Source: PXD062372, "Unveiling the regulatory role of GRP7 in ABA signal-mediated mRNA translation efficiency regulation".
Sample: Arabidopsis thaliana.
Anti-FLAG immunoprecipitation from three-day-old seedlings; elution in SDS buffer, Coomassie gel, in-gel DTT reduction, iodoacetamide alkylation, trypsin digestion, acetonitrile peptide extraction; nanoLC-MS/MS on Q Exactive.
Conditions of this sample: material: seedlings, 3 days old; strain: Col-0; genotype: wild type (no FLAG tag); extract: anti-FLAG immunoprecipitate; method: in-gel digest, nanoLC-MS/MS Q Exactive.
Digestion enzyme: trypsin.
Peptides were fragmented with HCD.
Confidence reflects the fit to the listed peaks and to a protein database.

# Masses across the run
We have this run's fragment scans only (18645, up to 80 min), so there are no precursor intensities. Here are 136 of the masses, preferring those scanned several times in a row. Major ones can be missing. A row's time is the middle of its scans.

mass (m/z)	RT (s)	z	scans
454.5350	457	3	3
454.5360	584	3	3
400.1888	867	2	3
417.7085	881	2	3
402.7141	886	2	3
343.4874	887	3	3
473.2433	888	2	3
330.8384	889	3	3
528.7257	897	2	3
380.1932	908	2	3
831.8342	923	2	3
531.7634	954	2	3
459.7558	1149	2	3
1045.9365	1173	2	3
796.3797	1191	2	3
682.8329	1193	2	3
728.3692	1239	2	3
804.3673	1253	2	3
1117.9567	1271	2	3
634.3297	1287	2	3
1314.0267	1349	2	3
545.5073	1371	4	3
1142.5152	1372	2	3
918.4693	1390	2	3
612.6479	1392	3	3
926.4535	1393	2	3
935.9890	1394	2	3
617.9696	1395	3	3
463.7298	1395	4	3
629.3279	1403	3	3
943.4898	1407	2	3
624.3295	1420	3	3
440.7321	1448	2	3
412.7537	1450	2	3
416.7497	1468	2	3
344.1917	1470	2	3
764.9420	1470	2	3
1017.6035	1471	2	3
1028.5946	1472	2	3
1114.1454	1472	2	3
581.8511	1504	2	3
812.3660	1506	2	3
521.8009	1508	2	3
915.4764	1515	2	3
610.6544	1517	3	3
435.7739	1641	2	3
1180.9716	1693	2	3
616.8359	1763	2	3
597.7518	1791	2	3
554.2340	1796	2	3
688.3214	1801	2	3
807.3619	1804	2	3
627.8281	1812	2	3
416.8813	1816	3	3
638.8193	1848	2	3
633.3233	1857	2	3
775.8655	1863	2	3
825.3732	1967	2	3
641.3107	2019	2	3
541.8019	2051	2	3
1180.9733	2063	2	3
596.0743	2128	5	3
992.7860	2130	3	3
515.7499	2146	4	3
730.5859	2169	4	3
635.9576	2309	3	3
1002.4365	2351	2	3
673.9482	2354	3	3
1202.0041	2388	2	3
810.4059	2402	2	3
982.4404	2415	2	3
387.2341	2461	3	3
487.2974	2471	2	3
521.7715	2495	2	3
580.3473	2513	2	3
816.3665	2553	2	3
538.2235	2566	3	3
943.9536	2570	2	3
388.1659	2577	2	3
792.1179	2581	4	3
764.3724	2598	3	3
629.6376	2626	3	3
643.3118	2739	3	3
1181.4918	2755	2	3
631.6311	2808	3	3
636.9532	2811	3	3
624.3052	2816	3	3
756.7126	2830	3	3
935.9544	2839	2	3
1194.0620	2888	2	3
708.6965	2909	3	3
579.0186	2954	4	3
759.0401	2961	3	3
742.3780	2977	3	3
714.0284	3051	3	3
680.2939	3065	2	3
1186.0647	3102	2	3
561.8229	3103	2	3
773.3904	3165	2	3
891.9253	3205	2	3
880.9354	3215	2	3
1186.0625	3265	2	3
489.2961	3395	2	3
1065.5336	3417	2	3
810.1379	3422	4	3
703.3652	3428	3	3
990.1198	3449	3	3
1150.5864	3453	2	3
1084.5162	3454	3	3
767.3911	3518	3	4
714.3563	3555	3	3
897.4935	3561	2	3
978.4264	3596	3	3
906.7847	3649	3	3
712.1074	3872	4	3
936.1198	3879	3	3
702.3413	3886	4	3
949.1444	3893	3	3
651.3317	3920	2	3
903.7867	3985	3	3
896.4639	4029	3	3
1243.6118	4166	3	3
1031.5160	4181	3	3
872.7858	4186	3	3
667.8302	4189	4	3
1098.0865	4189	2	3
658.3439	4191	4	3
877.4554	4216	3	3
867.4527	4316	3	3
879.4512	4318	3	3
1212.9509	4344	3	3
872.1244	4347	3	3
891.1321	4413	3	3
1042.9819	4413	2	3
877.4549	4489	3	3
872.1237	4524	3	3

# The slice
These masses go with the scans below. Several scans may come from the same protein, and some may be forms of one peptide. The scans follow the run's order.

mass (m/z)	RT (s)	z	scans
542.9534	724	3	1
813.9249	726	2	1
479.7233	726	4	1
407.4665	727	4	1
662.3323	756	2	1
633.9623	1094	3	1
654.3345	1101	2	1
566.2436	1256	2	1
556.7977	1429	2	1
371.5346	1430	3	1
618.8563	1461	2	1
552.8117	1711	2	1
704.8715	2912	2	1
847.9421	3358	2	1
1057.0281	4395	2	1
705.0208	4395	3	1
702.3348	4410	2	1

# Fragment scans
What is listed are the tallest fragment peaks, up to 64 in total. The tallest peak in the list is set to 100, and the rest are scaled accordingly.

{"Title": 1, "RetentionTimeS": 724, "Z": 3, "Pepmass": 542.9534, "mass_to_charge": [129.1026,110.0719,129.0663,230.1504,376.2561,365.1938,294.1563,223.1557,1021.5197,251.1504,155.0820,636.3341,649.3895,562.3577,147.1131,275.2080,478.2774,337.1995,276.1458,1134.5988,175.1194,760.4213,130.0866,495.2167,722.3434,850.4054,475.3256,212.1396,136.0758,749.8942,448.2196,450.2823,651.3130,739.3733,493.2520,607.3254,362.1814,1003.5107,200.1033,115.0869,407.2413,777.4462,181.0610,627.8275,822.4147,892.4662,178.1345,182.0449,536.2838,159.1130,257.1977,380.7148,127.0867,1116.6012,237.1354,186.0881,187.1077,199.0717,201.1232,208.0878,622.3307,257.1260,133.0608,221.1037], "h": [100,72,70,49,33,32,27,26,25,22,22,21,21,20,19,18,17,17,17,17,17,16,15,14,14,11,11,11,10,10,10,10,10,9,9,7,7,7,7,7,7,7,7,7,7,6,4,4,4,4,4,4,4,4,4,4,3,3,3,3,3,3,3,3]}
Fragment matches: Imm-H 110.07 | b2 129.07 | y1-H2O 129.10 | y1-NH3 130.09 | y1 147.11 | int. SV-CO 159.11 | int. SV 187.11 | b3 200.10 | int. VT 201.12 | int. TK-H2O 212.14 | int. HI-CO 223.16 | int. TK 230.15 | int. VH 237.14 | int. HI 251.15 | b4 257.13 | y2-H2O 257.20 | y2 275.21 | int. GVH 294.16 | int. AGVH 365.19 | y3 376.26 | y7-NH3 2+ 380.71 | int. GVHI 407.24 | y4 475.33 | b6 493.25 | int. HIED 495.22 | y5 562.36 | y11-NH3 2+ 627.83 | y11 2+ 636.33 | y6 649.39 | y14 2+ 749.89 | y7-NH3 760.42 | y7 777.45 | a9 822.41 | b9 850.41 | y8 892.47 | y9-H2O 1003.51 | y9 1021.52 | y10-H2O 1116.60 | y10 1134.60
Match: GAAGVHIEDQSSVTKK
P(correct): 0.99

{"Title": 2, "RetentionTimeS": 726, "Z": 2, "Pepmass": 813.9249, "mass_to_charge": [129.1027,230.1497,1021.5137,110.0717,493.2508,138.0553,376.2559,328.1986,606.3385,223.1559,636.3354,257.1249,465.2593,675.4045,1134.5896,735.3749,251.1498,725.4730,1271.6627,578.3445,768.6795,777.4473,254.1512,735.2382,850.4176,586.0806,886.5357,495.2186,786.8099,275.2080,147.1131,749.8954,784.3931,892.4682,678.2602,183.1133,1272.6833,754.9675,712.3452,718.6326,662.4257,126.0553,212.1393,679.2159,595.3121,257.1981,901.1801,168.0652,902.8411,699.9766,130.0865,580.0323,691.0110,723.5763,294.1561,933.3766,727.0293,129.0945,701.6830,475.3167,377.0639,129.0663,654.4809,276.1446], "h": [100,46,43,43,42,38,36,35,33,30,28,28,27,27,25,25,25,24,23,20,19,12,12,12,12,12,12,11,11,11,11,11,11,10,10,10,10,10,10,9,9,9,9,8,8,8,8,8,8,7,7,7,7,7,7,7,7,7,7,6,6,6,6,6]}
The same neutral mass as scan 1, in a different charge state and at about the same time. Recurring here: scan 1's y3, y4, y7, y8, y9, y10, y11 2+ and y14 2+.
Fragment matches: Imm-H 110.07 | b2 129.07 | y1-H2O 129.10 | y1-NH3 130.09 | y1 147.11 | b4 257.12 | y2-H2O 257.20 | y2 275.21 | int. GVH 294.16 | y3 376.26 | a6 465.26 | y4 475.32 | b6 493.25 | int. HIED 495.22 | a7 578.34 | b7 606.34 | y11 2+ 636.34 | b8 735.37 | y14 2+ 749.90 | y7 777.45 | b9 850.42 | y8 892.47 | y9 1021.51 | y10 1134.59 | y11 1271.66
Match: GAAGVHIEDQSSVTKK
P(correct): 0.99

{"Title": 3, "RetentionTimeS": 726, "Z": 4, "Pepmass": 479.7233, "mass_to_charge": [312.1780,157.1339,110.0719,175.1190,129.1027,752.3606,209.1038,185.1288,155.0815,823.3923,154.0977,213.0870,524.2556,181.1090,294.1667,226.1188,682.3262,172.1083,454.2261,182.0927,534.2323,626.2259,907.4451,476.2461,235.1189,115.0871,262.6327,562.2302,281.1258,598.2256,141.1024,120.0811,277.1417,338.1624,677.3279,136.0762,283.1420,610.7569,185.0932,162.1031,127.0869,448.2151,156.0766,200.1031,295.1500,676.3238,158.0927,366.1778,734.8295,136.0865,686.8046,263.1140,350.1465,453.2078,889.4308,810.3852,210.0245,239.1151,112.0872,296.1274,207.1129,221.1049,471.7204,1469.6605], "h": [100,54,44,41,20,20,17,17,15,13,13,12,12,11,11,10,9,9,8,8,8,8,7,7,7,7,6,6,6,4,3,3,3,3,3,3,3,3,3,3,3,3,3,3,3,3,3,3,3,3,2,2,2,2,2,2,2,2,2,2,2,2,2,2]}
Fragment matches: Imm-H 110.07 | Imm-R-NH3 112.09 | a2 157.13 | y1-NH3 158.09 | int. QA-CO 172.11 | y1 175.12 | int. PD-CO 185.09 | b2 185.13 | int. QA 200.10 | y5 3+ 209.10 | int. PD 213.09 | int. PQ 226.12 | int. HP 235.12 | y4 2+ 262.63 | int. PQG 283.14 | y2-H2O 294.17 | y2-NH3 295.15 | y2 312.18 | int. PDH 350.15 | y8 2+ 454.23 | y4 524.26 | int. PDM(+15.99)EH 626.23 | y6 682.33 | y7 810.39 | y8-H2O 889.43 | y8 907.45
Match: ALQAPDM(+15.99)EHPQGTPDHR
P(correct): 0.99

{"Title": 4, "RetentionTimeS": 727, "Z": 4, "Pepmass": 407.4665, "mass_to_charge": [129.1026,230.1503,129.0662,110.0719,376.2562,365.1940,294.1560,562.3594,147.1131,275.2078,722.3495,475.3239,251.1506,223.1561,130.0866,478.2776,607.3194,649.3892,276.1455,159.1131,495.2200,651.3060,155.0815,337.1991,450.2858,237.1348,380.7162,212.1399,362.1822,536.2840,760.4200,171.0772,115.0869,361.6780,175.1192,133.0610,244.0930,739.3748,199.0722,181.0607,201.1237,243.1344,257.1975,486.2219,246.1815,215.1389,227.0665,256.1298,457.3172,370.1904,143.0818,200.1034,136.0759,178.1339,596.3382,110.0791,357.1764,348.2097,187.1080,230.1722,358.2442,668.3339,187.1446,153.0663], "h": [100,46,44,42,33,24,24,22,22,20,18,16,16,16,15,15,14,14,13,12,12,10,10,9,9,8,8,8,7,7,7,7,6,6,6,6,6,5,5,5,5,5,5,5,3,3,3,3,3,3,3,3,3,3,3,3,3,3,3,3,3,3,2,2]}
The same neutral mass as scan 1, at another charge and at about the same time. Shared peaks include scan 1's b2, b3, y1, y2, y3, y4, y5 and y6.
Fragment matches: Imm-H 110.07 | b2 129.07 | y1-H2O 129.10 | y1-NH3 130.09 | y1 147.11 | y4 3+ 159.11 | b3 200.10 | y2-H2O 257.20 | y2 275.21 | int. GVH 294.16 | y3-H2O 358.24 | int. AGVH 365.19 | y3 376.26 | y7-NH3 2+ 380.72 | y4-H2O 457.32 | y4 475.32 | int. IEDQ 486.22 | int. HIED 495.22 | y5 562.36 | y6 649.39 | y7-NH3 760.42
Match: GAAGVHIEDQSSVTKK
P(correct): 0.99

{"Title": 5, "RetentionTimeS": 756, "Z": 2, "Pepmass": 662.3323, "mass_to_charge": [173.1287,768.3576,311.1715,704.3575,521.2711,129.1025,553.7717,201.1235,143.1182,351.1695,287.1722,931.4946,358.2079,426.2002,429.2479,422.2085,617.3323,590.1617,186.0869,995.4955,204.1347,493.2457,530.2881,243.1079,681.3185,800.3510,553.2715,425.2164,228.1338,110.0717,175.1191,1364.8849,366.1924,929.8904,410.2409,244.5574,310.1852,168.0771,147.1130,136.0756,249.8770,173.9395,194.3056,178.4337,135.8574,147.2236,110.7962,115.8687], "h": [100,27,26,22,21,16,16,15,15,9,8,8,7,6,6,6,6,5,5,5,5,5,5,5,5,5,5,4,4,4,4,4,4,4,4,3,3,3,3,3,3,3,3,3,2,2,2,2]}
Fragment matches: y1-H2O 129.10 | y1 147.11 | a2 173.13 | int. QG 186.09 | b2 201.12 | y2 204.13 | int. VQ 228.13 | int. QGG 243.11 | y3-CH4SO 287.17 | b3-H2O 311.17 | y3 351.17 | y4-CH4SO 358.21 | y4 422.21 | b5-H2O 425.22 | b5-NH3 426.20 | y5-CH4SO 429.25 | y5 493.25 | y12-H2O 2+ 553.27 | y7 681.32 | y8-CH4SO 704.36 | y8 768.36 | y11 995.50
Match: TVQGGISSTAAM(+15.99)GK
P(correct): 0.99

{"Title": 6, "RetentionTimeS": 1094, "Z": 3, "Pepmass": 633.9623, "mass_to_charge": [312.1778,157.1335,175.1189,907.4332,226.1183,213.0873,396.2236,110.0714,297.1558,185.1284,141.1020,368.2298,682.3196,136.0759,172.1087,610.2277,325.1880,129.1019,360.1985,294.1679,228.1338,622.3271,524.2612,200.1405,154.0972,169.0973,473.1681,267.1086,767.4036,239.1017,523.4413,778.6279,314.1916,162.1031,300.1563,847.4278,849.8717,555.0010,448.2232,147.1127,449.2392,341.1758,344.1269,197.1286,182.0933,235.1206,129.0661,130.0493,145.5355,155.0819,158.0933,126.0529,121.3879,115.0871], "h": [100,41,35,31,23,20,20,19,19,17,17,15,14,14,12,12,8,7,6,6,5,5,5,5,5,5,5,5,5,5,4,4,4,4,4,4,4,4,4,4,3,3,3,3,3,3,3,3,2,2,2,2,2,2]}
Compared with scan 3, this peptide measures about 16.00 Da lighter. The peaks in common include scan 3's b2, y1, y2, y4, y6 and y8.
Fragment matches: Imm-H 110.07 | int. AP-CO 141.10 | a2 157.13 | y1-NH3 158.09 | int. AP 169.10 | y1 175.12 | b2 185.13 | int. PD 213.09 | int. PQ 226.12 | int. HP 235.12 | int. EH 267.11 | y2-H2O 294.17 | int. QAP 297.16 | y2 312.18 | int. PDM 344.13 | int. PDME 473.17 | y4 524.26 | int. PDMEH 610.23 | y6 682.32 | y15-NH3 2+ 849.87 | y8 907.43
Match: ALQAPDMEHPQGTPDHR
P(correct): 0.90

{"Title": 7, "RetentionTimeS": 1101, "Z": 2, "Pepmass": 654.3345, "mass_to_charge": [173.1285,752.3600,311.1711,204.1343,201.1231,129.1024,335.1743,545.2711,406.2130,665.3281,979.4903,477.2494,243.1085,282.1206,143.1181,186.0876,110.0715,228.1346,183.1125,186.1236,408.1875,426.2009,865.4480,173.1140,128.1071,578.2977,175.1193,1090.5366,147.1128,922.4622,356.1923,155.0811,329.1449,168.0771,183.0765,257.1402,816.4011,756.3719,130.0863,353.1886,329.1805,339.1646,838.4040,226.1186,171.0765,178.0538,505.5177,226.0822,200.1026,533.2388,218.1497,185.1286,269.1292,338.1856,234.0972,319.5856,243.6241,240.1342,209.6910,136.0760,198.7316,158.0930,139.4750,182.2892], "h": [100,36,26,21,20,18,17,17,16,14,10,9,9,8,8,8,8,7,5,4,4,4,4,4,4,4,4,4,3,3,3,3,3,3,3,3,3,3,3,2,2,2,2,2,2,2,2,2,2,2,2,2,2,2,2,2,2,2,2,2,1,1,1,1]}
Compared with scan 5, this peptide measures about 16.00 Da lighter. Shared peaks include scan 5's b2, y1 and y2. Moved by the same mass: that scan's y3 to 335.17, y4 to 406.21, y5 to 477.25, y7 to 665.33, y8 to 752.36.
Fragment matches: y1-H2O 129.10 | y1-NH3 130.09 | y1 147.11 | int. QG-CO 158.09 | a2 173.13 | b2-H2O 183.11 | int. QG 186.09 | y2-H2O 186.12 | b2 201.12 | y2 204.13 | int. VQ 228.13 | int. QGG 243.11 | b3-H2O 311.17 | b3 329.18 | y3 335.17 | int. QGGI 356.19 | y4 406.21 | b5-NH3 426.20 | y5 477.25 | y12-H2O 2+ 545.27 | y6 578.30 | y7 665.33 | y8 752.36 | y9 865.45 | y10 922.46 | y11 979.49
Match: TVQGGISSTAAMGK
P(correct): 0.99

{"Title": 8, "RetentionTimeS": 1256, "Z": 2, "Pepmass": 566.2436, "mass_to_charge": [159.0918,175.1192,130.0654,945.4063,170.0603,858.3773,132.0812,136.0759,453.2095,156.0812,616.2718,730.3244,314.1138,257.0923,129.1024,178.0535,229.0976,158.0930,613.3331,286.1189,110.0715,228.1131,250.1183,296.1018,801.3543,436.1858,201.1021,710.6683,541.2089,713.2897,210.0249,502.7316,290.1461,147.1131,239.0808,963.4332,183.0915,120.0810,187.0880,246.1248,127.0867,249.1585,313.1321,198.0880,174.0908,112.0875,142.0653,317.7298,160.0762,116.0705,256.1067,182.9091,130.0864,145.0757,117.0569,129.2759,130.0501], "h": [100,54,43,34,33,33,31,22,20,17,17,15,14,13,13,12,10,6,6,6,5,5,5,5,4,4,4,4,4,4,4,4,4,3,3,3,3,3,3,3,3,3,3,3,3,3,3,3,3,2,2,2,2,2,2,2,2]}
Fragment matches: Imm-R-NH3 112.09 | Imm-Y 136.08 | y1-NH3 158.09 | Imm-W 159.09 | y1 175.12 | a2 246.12 | b2-H2O 256.11 | y2 290.15 | b3-H2O 313.13 | y3-NH3 436.19 | y3 453.21 | y4 616.27 | y5-NH3 713.29 | y6 801.35 | y7 858.38 | y8 945.41
Match: WSGANYYDR
P(correct): 0.99

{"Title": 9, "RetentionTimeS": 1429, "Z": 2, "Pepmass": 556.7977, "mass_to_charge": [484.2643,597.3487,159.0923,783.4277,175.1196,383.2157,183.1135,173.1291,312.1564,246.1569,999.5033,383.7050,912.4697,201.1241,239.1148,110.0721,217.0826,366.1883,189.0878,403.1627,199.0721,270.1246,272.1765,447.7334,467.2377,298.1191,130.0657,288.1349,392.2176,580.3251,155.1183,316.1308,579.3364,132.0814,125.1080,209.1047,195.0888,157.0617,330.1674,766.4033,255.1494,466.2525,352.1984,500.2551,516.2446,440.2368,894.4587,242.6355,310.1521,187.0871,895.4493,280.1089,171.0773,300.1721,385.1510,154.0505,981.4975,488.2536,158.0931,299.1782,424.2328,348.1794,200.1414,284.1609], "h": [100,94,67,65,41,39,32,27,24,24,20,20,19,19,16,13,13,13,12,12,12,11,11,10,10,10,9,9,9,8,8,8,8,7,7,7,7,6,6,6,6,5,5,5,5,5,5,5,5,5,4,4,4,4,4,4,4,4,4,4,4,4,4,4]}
Fragment matches: Imm-H 110.07 | y1-NH3 158.09 | Imm-W 159.09 | a2 173.13 | y1 175.12 | b2-H2O 183.11 | int. SE-CO 189.09 | int. SE-H2O 199.07 | b2 201.12 | int. HA 209.10 | int. SE 217.08 | int. TH 239.11 | y4 2+ 242.64 | y2 246.16 | int. WL-CO 272.18 | int. EW-CO 288.13 | int. EW-H2O 298.12 | y5 2+ 299.18 | int. WL 300.17 | int. THA 310.15 | b3-H2O 312.16 | int. EW 316.13 | b3 330.17 | int. LTH 352.20 | y3-NH3 366.19 | y3 383.22 | y6-NH3 2+ 383.71 | int. SEW-H2O 385.15 | y6 2+ 392.22 | int. SEW 403.16 | y7-H2O 2+ 447.73 | y4-H2O 466.25 | y4-NH3 467.24 | y4 484.26 | a4 488.25 | y8 2+ 500.26 | b4 516.24 | y5-H2O 579.34 | y5-NH3 580.33 | y5 597.35 | y6-NH3 766.40 | y6 783.43 | y7-H2O 894.46 | y7-NH3 895.45 | y7 912.47 | y8-H2O 981.50 | y8 999.50
Match: LSEWLTHAR
P(correct): 0.99

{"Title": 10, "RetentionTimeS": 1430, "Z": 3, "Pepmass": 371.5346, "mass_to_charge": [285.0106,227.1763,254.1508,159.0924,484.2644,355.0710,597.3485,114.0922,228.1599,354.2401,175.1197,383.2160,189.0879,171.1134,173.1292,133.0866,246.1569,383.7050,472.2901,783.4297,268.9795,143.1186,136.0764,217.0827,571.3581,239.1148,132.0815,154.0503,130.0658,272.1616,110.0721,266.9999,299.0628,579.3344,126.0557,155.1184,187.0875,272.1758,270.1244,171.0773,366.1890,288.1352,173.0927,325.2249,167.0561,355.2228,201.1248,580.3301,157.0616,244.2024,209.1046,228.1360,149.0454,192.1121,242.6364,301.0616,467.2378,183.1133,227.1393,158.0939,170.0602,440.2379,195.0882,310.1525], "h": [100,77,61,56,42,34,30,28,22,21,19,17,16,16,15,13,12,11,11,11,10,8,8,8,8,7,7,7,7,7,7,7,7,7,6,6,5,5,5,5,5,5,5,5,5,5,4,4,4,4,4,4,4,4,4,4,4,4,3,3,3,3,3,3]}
Same neutral mass as scan 9, at another charge and at about the same time. Recurring here: that scan's b2, y1, y2, y3, y4, y4 2+, y5 and y6.
Fragment matches: Imm-H 110.07 | y1-NH3 158.09 | Imm-W 159.09 | a2 173.13 | y1 175.12 | b2-H2O 183.11 | y3 2+ 192.11 | b2 201.12 | y4 2+ 242.64 | y2 246.16 | int. THA 310.15 | y3-NH3 366.19 | y3 383.22 | y6-NH3 2+ 383.71 | y4-NH3 467.24 | y4 484.26 | y5-H2O 579.33 | y5 597.35 | y6 783.43
Match: LSEWLTHAR
P(correct): 0.99

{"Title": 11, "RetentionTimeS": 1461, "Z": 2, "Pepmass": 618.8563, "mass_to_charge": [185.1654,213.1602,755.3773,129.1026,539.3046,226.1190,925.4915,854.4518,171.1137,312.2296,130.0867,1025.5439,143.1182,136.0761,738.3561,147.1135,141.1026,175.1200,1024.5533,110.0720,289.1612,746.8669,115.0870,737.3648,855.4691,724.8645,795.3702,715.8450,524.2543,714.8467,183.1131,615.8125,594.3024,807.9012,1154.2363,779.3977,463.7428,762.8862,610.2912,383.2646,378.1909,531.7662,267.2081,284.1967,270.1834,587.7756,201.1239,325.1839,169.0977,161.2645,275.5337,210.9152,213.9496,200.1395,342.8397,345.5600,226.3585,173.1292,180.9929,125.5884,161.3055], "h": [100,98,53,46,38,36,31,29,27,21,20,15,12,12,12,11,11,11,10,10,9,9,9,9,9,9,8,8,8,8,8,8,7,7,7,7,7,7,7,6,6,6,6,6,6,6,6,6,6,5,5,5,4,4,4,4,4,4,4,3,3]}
Fragment matches: Imm-H 110.07 | int. VA-CO 143.12 | int. VA 171.11 | y1 175.12 | a2 185.17 | b2 213.16 | int. VAV 270.18 | int. LVA 284.20 | y2 289.16 | b3 312.23 | y6 2+ 378.19 | b4 383.26 | y4 539.30 | y6-H2O 737.36 | y6-NH3 738.36 | y6 755.38 | y7 854.45 | y8 925.49 | y9 1024.55
Match: VLVAVSEHINR
P(correct): 0.99

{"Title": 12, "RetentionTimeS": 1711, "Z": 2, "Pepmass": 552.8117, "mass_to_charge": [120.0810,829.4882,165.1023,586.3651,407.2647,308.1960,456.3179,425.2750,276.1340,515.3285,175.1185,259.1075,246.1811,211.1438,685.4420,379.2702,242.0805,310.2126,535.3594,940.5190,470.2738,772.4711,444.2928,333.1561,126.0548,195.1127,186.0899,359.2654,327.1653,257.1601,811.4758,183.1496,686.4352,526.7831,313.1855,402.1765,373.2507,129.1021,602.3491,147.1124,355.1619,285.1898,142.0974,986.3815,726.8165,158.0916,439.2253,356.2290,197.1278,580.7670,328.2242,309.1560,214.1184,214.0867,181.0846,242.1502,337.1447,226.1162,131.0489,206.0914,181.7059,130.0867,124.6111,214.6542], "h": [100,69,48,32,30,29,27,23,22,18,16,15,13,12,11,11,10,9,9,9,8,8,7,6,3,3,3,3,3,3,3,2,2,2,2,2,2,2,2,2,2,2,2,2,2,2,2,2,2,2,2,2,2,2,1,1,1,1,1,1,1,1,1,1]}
Fragment matches: Imm-F 120.08 | y1-NH3 158.09 | y1 175.12 | int. AAA 214.12 | int. VAA 242.15 | y2-NH3 257.16 | b2-NH3 259.11 | b2 276.13 | int. VAAA 313.19 | b3 333.16 | y3-NH3 356.23 | y3 373.25 | b4-H2O 402.18 | y4 444.29 | y10-H2O 2+ 470.27 | y5 515.33 | y6 586.37 | y7 685.44 | y8 772.47 | y9-H2O 811.48 | y9 829.49 | y10-NH3 940.52
Match: FQGSVAAAVVR
P(correct): 0.99

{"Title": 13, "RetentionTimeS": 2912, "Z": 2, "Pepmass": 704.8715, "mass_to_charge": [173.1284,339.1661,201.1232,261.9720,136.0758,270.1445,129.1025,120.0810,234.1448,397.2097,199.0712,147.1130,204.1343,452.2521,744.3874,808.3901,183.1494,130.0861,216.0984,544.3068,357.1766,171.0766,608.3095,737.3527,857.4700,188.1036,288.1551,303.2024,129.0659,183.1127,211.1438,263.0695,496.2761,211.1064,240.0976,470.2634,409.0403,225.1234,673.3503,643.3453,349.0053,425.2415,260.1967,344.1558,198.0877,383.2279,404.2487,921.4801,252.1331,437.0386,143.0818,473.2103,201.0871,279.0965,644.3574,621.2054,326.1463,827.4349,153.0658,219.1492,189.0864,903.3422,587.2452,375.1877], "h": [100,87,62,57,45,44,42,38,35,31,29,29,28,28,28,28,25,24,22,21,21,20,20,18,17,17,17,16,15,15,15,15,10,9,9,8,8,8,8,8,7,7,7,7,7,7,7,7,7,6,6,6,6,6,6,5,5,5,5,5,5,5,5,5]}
Fragment matches: y1-H2O 129.10 | y1-NH3 130.09 | y1 147.11 | a2 173.13 | b2-H2O 183.11 | b2 201.12 | y2 204.13 | b3-H2O 270.14 | b3 288.16 | y3 303.20 | b4-H2O 357.18 | b4 375.19 | y4 404.25 | b5-H2O 470.26 | y6-CH4SO 544.31 | y6 608.31 | y7-CH4SO 673.35 | y7 737.35 | y8-CH4SO 744.39 | y8 808.39 | y9-CH4SO 857.47 | y9 921.48
Match: SLSSLLAEGM(+15.99)TVGK
P(correct): 0.99

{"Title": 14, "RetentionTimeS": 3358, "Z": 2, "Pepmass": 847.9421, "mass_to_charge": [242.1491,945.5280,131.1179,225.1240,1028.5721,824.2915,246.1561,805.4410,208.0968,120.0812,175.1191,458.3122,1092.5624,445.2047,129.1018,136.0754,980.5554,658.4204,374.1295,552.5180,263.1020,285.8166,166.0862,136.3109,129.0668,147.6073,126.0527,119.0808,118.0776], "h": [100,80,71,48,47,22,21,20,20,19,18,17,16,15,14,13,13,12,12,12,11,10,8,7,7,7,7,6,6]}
Fragment matches: Imm-F 120.08 | y1 175.12 | b2-NH3 225.12 | b2 242.15 | y2 246.16 | int. FD 263.10 | y4 458.31 | y6 658.42 | y9 945.53 | y10-CH4SO 1028.57 | y10 1092.56
Match: LQFDVM(+15.99)GTETVLVAR
P(correct): 0.99

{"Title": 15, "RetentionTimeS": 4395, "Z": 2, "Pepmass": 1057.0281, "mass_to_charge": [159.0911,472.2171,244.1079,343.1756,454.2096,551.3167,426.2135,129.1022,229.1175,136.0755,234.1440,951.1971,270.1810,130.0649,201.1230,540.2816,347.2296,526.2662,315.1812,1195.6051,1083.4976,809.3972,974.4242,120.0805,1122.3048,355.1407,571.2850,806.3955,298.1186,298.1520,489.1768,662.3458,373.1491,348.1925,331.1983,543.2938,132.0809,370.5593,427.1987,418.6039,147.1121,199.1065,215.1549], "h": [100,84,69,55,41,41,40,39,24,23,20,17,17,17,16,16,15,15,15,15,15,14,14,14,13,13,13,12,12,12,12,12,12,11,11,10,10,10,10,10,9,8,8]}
Fragment matches: Imm-F 120.08 | y1-H2O 129.10 | Imm-Y 136.08 | y1 147.11 | Imm-W 159.09 | a2 201.12 | b2 229.12 | y2 234.14 | int. WG 244.11 | int. GVL 270.18 | int. WGV 343.18 | y3 347.23 | int. LYA 348.19 | int. EWG-H2O 355.14 | int. EWG 373.15 | b4-H2O 454.21 | b4 472.22 | a5 543.29 | y5 551.32 | b5 571.29 | y6-H2O 662.35 | y7 809.40
Match: VEWGVLYALASDEEGFLSK
P(correct): 0.99

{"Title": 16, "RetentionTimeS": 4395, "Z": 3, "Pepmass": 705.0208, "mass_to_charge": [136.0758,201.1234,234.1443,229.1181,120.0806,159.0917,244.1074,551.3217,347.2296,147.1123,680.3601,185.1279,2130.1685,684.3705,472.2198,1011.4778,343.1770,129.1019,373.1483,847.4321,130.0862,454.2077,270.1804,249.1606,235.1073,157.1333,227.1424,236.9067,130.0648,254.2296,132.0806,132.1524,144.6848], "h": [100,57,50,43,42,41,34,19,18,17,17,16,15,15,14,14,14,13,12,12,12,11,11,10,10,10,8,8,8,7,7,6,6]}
Same neutral mass as scan 15, at another charge and at about the same time. Shared peaks include scan 15's b2, b4, y1, y2, y3 and y5.
Fragment matches: Imm-F 120.08 | y1-H2O 129.10 | y1-NH3 130.09 | Imm-Y 136.08 | y1 147.11 | int. AL-CO 157.13 | Imm-W 159.09 | int. AL 185.13 | a2 201.12 | b2 229.12 | y2 234.14 | int. YA 235.11 | int. WG 244.11 | int. GVL 270.18 | int. WGV 343.18 | y3 347.23 | int. EWG 373.15 | b4-H2O 454.21 | b4 472.22 | y5 551.32 | y6 680.36 | b6 684.37 | b7 847.43
Match: VEWGVLYALASDEEGFLSK
P(correct): 0.99

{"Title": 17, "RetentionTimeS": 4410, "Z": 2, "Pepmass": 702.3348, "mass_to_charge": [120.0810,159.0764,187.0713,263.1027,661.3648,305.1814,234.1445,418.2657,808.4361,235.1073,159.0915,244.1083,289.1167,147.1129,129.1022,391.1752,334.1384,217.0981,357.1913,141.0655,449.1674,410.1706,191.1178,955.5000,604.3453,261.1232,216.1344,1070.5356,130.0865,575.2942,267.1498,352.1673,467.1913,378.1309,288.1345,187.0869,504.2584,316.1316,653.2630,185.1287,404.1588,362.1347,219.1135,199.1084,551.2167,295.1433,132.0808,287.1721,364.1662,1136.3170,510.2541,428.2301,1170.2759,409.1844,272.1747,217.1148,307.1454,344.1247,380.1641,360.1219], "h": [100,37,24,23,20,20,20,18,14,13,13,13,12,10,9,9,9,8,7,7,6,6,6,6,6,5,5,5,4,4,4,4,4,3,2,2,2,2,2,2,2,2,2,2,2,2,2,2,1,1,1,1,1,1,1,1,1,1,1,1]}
Fragment matches: Imm-F 120.08 | y1-H2O 129.10 | y1-NH3 130.09 | y1 147.11 | a2 159.08 | Imm-W 159.09 | int. LA 185.13 | b2 187.07 | int. AF-CO 191.12 | y2-H2O 216.13 | int. AF 219.11 | y2 234.14 | int. FD-CO 235.11 | int. GW 244.11 | int. FD 263.10 | int. FF-CO 267.15 | y3-H2O 287.17 | int. FF 295.14 | y3 305.18 | b3-H2O 316.13 | b3 334.14 | int. FFG 352.17 | int. GWL 357.19 | int. FGW 391.18 | int. FDF 410.17 | y4 418.27 | int. GWLA 428.23 | b4 449.17 | int. DFFG 467.19 | int. FGWL 504.26 | y5 604.35 | y6 661.36 | y7 808.44 | y8 955.50 | y9 1070.54
Match: DAFDFFGWLASK
P(correct): 0.99

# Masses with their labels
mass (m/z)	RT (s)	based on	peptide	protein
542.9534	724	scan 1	GAAGVHIEDQSSVTKK	ICL
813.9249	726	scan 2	GAAGVHIEDQSSVTKK	ICL
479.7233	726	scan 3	ALQAPDM(+15.99)EHPQGTPDHR	PXG2
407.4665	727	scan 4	GAAGVHIEDQSSVTKK	ICL
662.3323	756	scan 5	TVQGGISSTAAM(+15.99)GK	ICL
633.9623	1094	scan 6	ALQAPDMEHPQGTPDHR	PXG2
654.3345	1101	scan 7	TVQGGISSTAAMGK	ICL
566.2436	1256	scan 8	WSGANYYDR	ICL
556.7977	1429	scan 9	LSEWLTHAR	ICL
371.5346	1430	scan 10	LSEWLTHAR	ICL
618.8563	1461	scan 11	VLVAVSEHINR	ICL
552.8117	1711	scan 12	FQGSVAAAVVR	ICL
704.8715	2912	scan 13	SLSSLLAEGM(+15.99)TVGK	ICL
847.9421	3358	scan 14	LQFDVM(+15.99)GTETVLVAR	ICL
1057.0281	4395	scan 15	VEWGVLYALASDEEGFLSK	PXG2
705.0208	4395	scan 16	VEWGVLYALASDEEGFLSK	PXG2
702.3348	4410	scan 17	DAFDFFGWLASK	PXG2

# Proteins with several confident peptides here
- Scans 1, 2, 4, 5, 7, 8, 9, 10, 11, 12, 13 and 14: 8 peptides of Isocitrate lyase (ICL, P28297). These scans cover residues 197-212, 220-230, 236-250, 283-296, 339-347, 385-395, 519-527 and 531-544 of its 576 residues.
- Scans 3, 6, 15, 16 and 17: 3 peptides of Peroxygenase 2 (PXG2, Q9FLN9). These scans cover residues 43-59 and 184-214 of its 243 residues.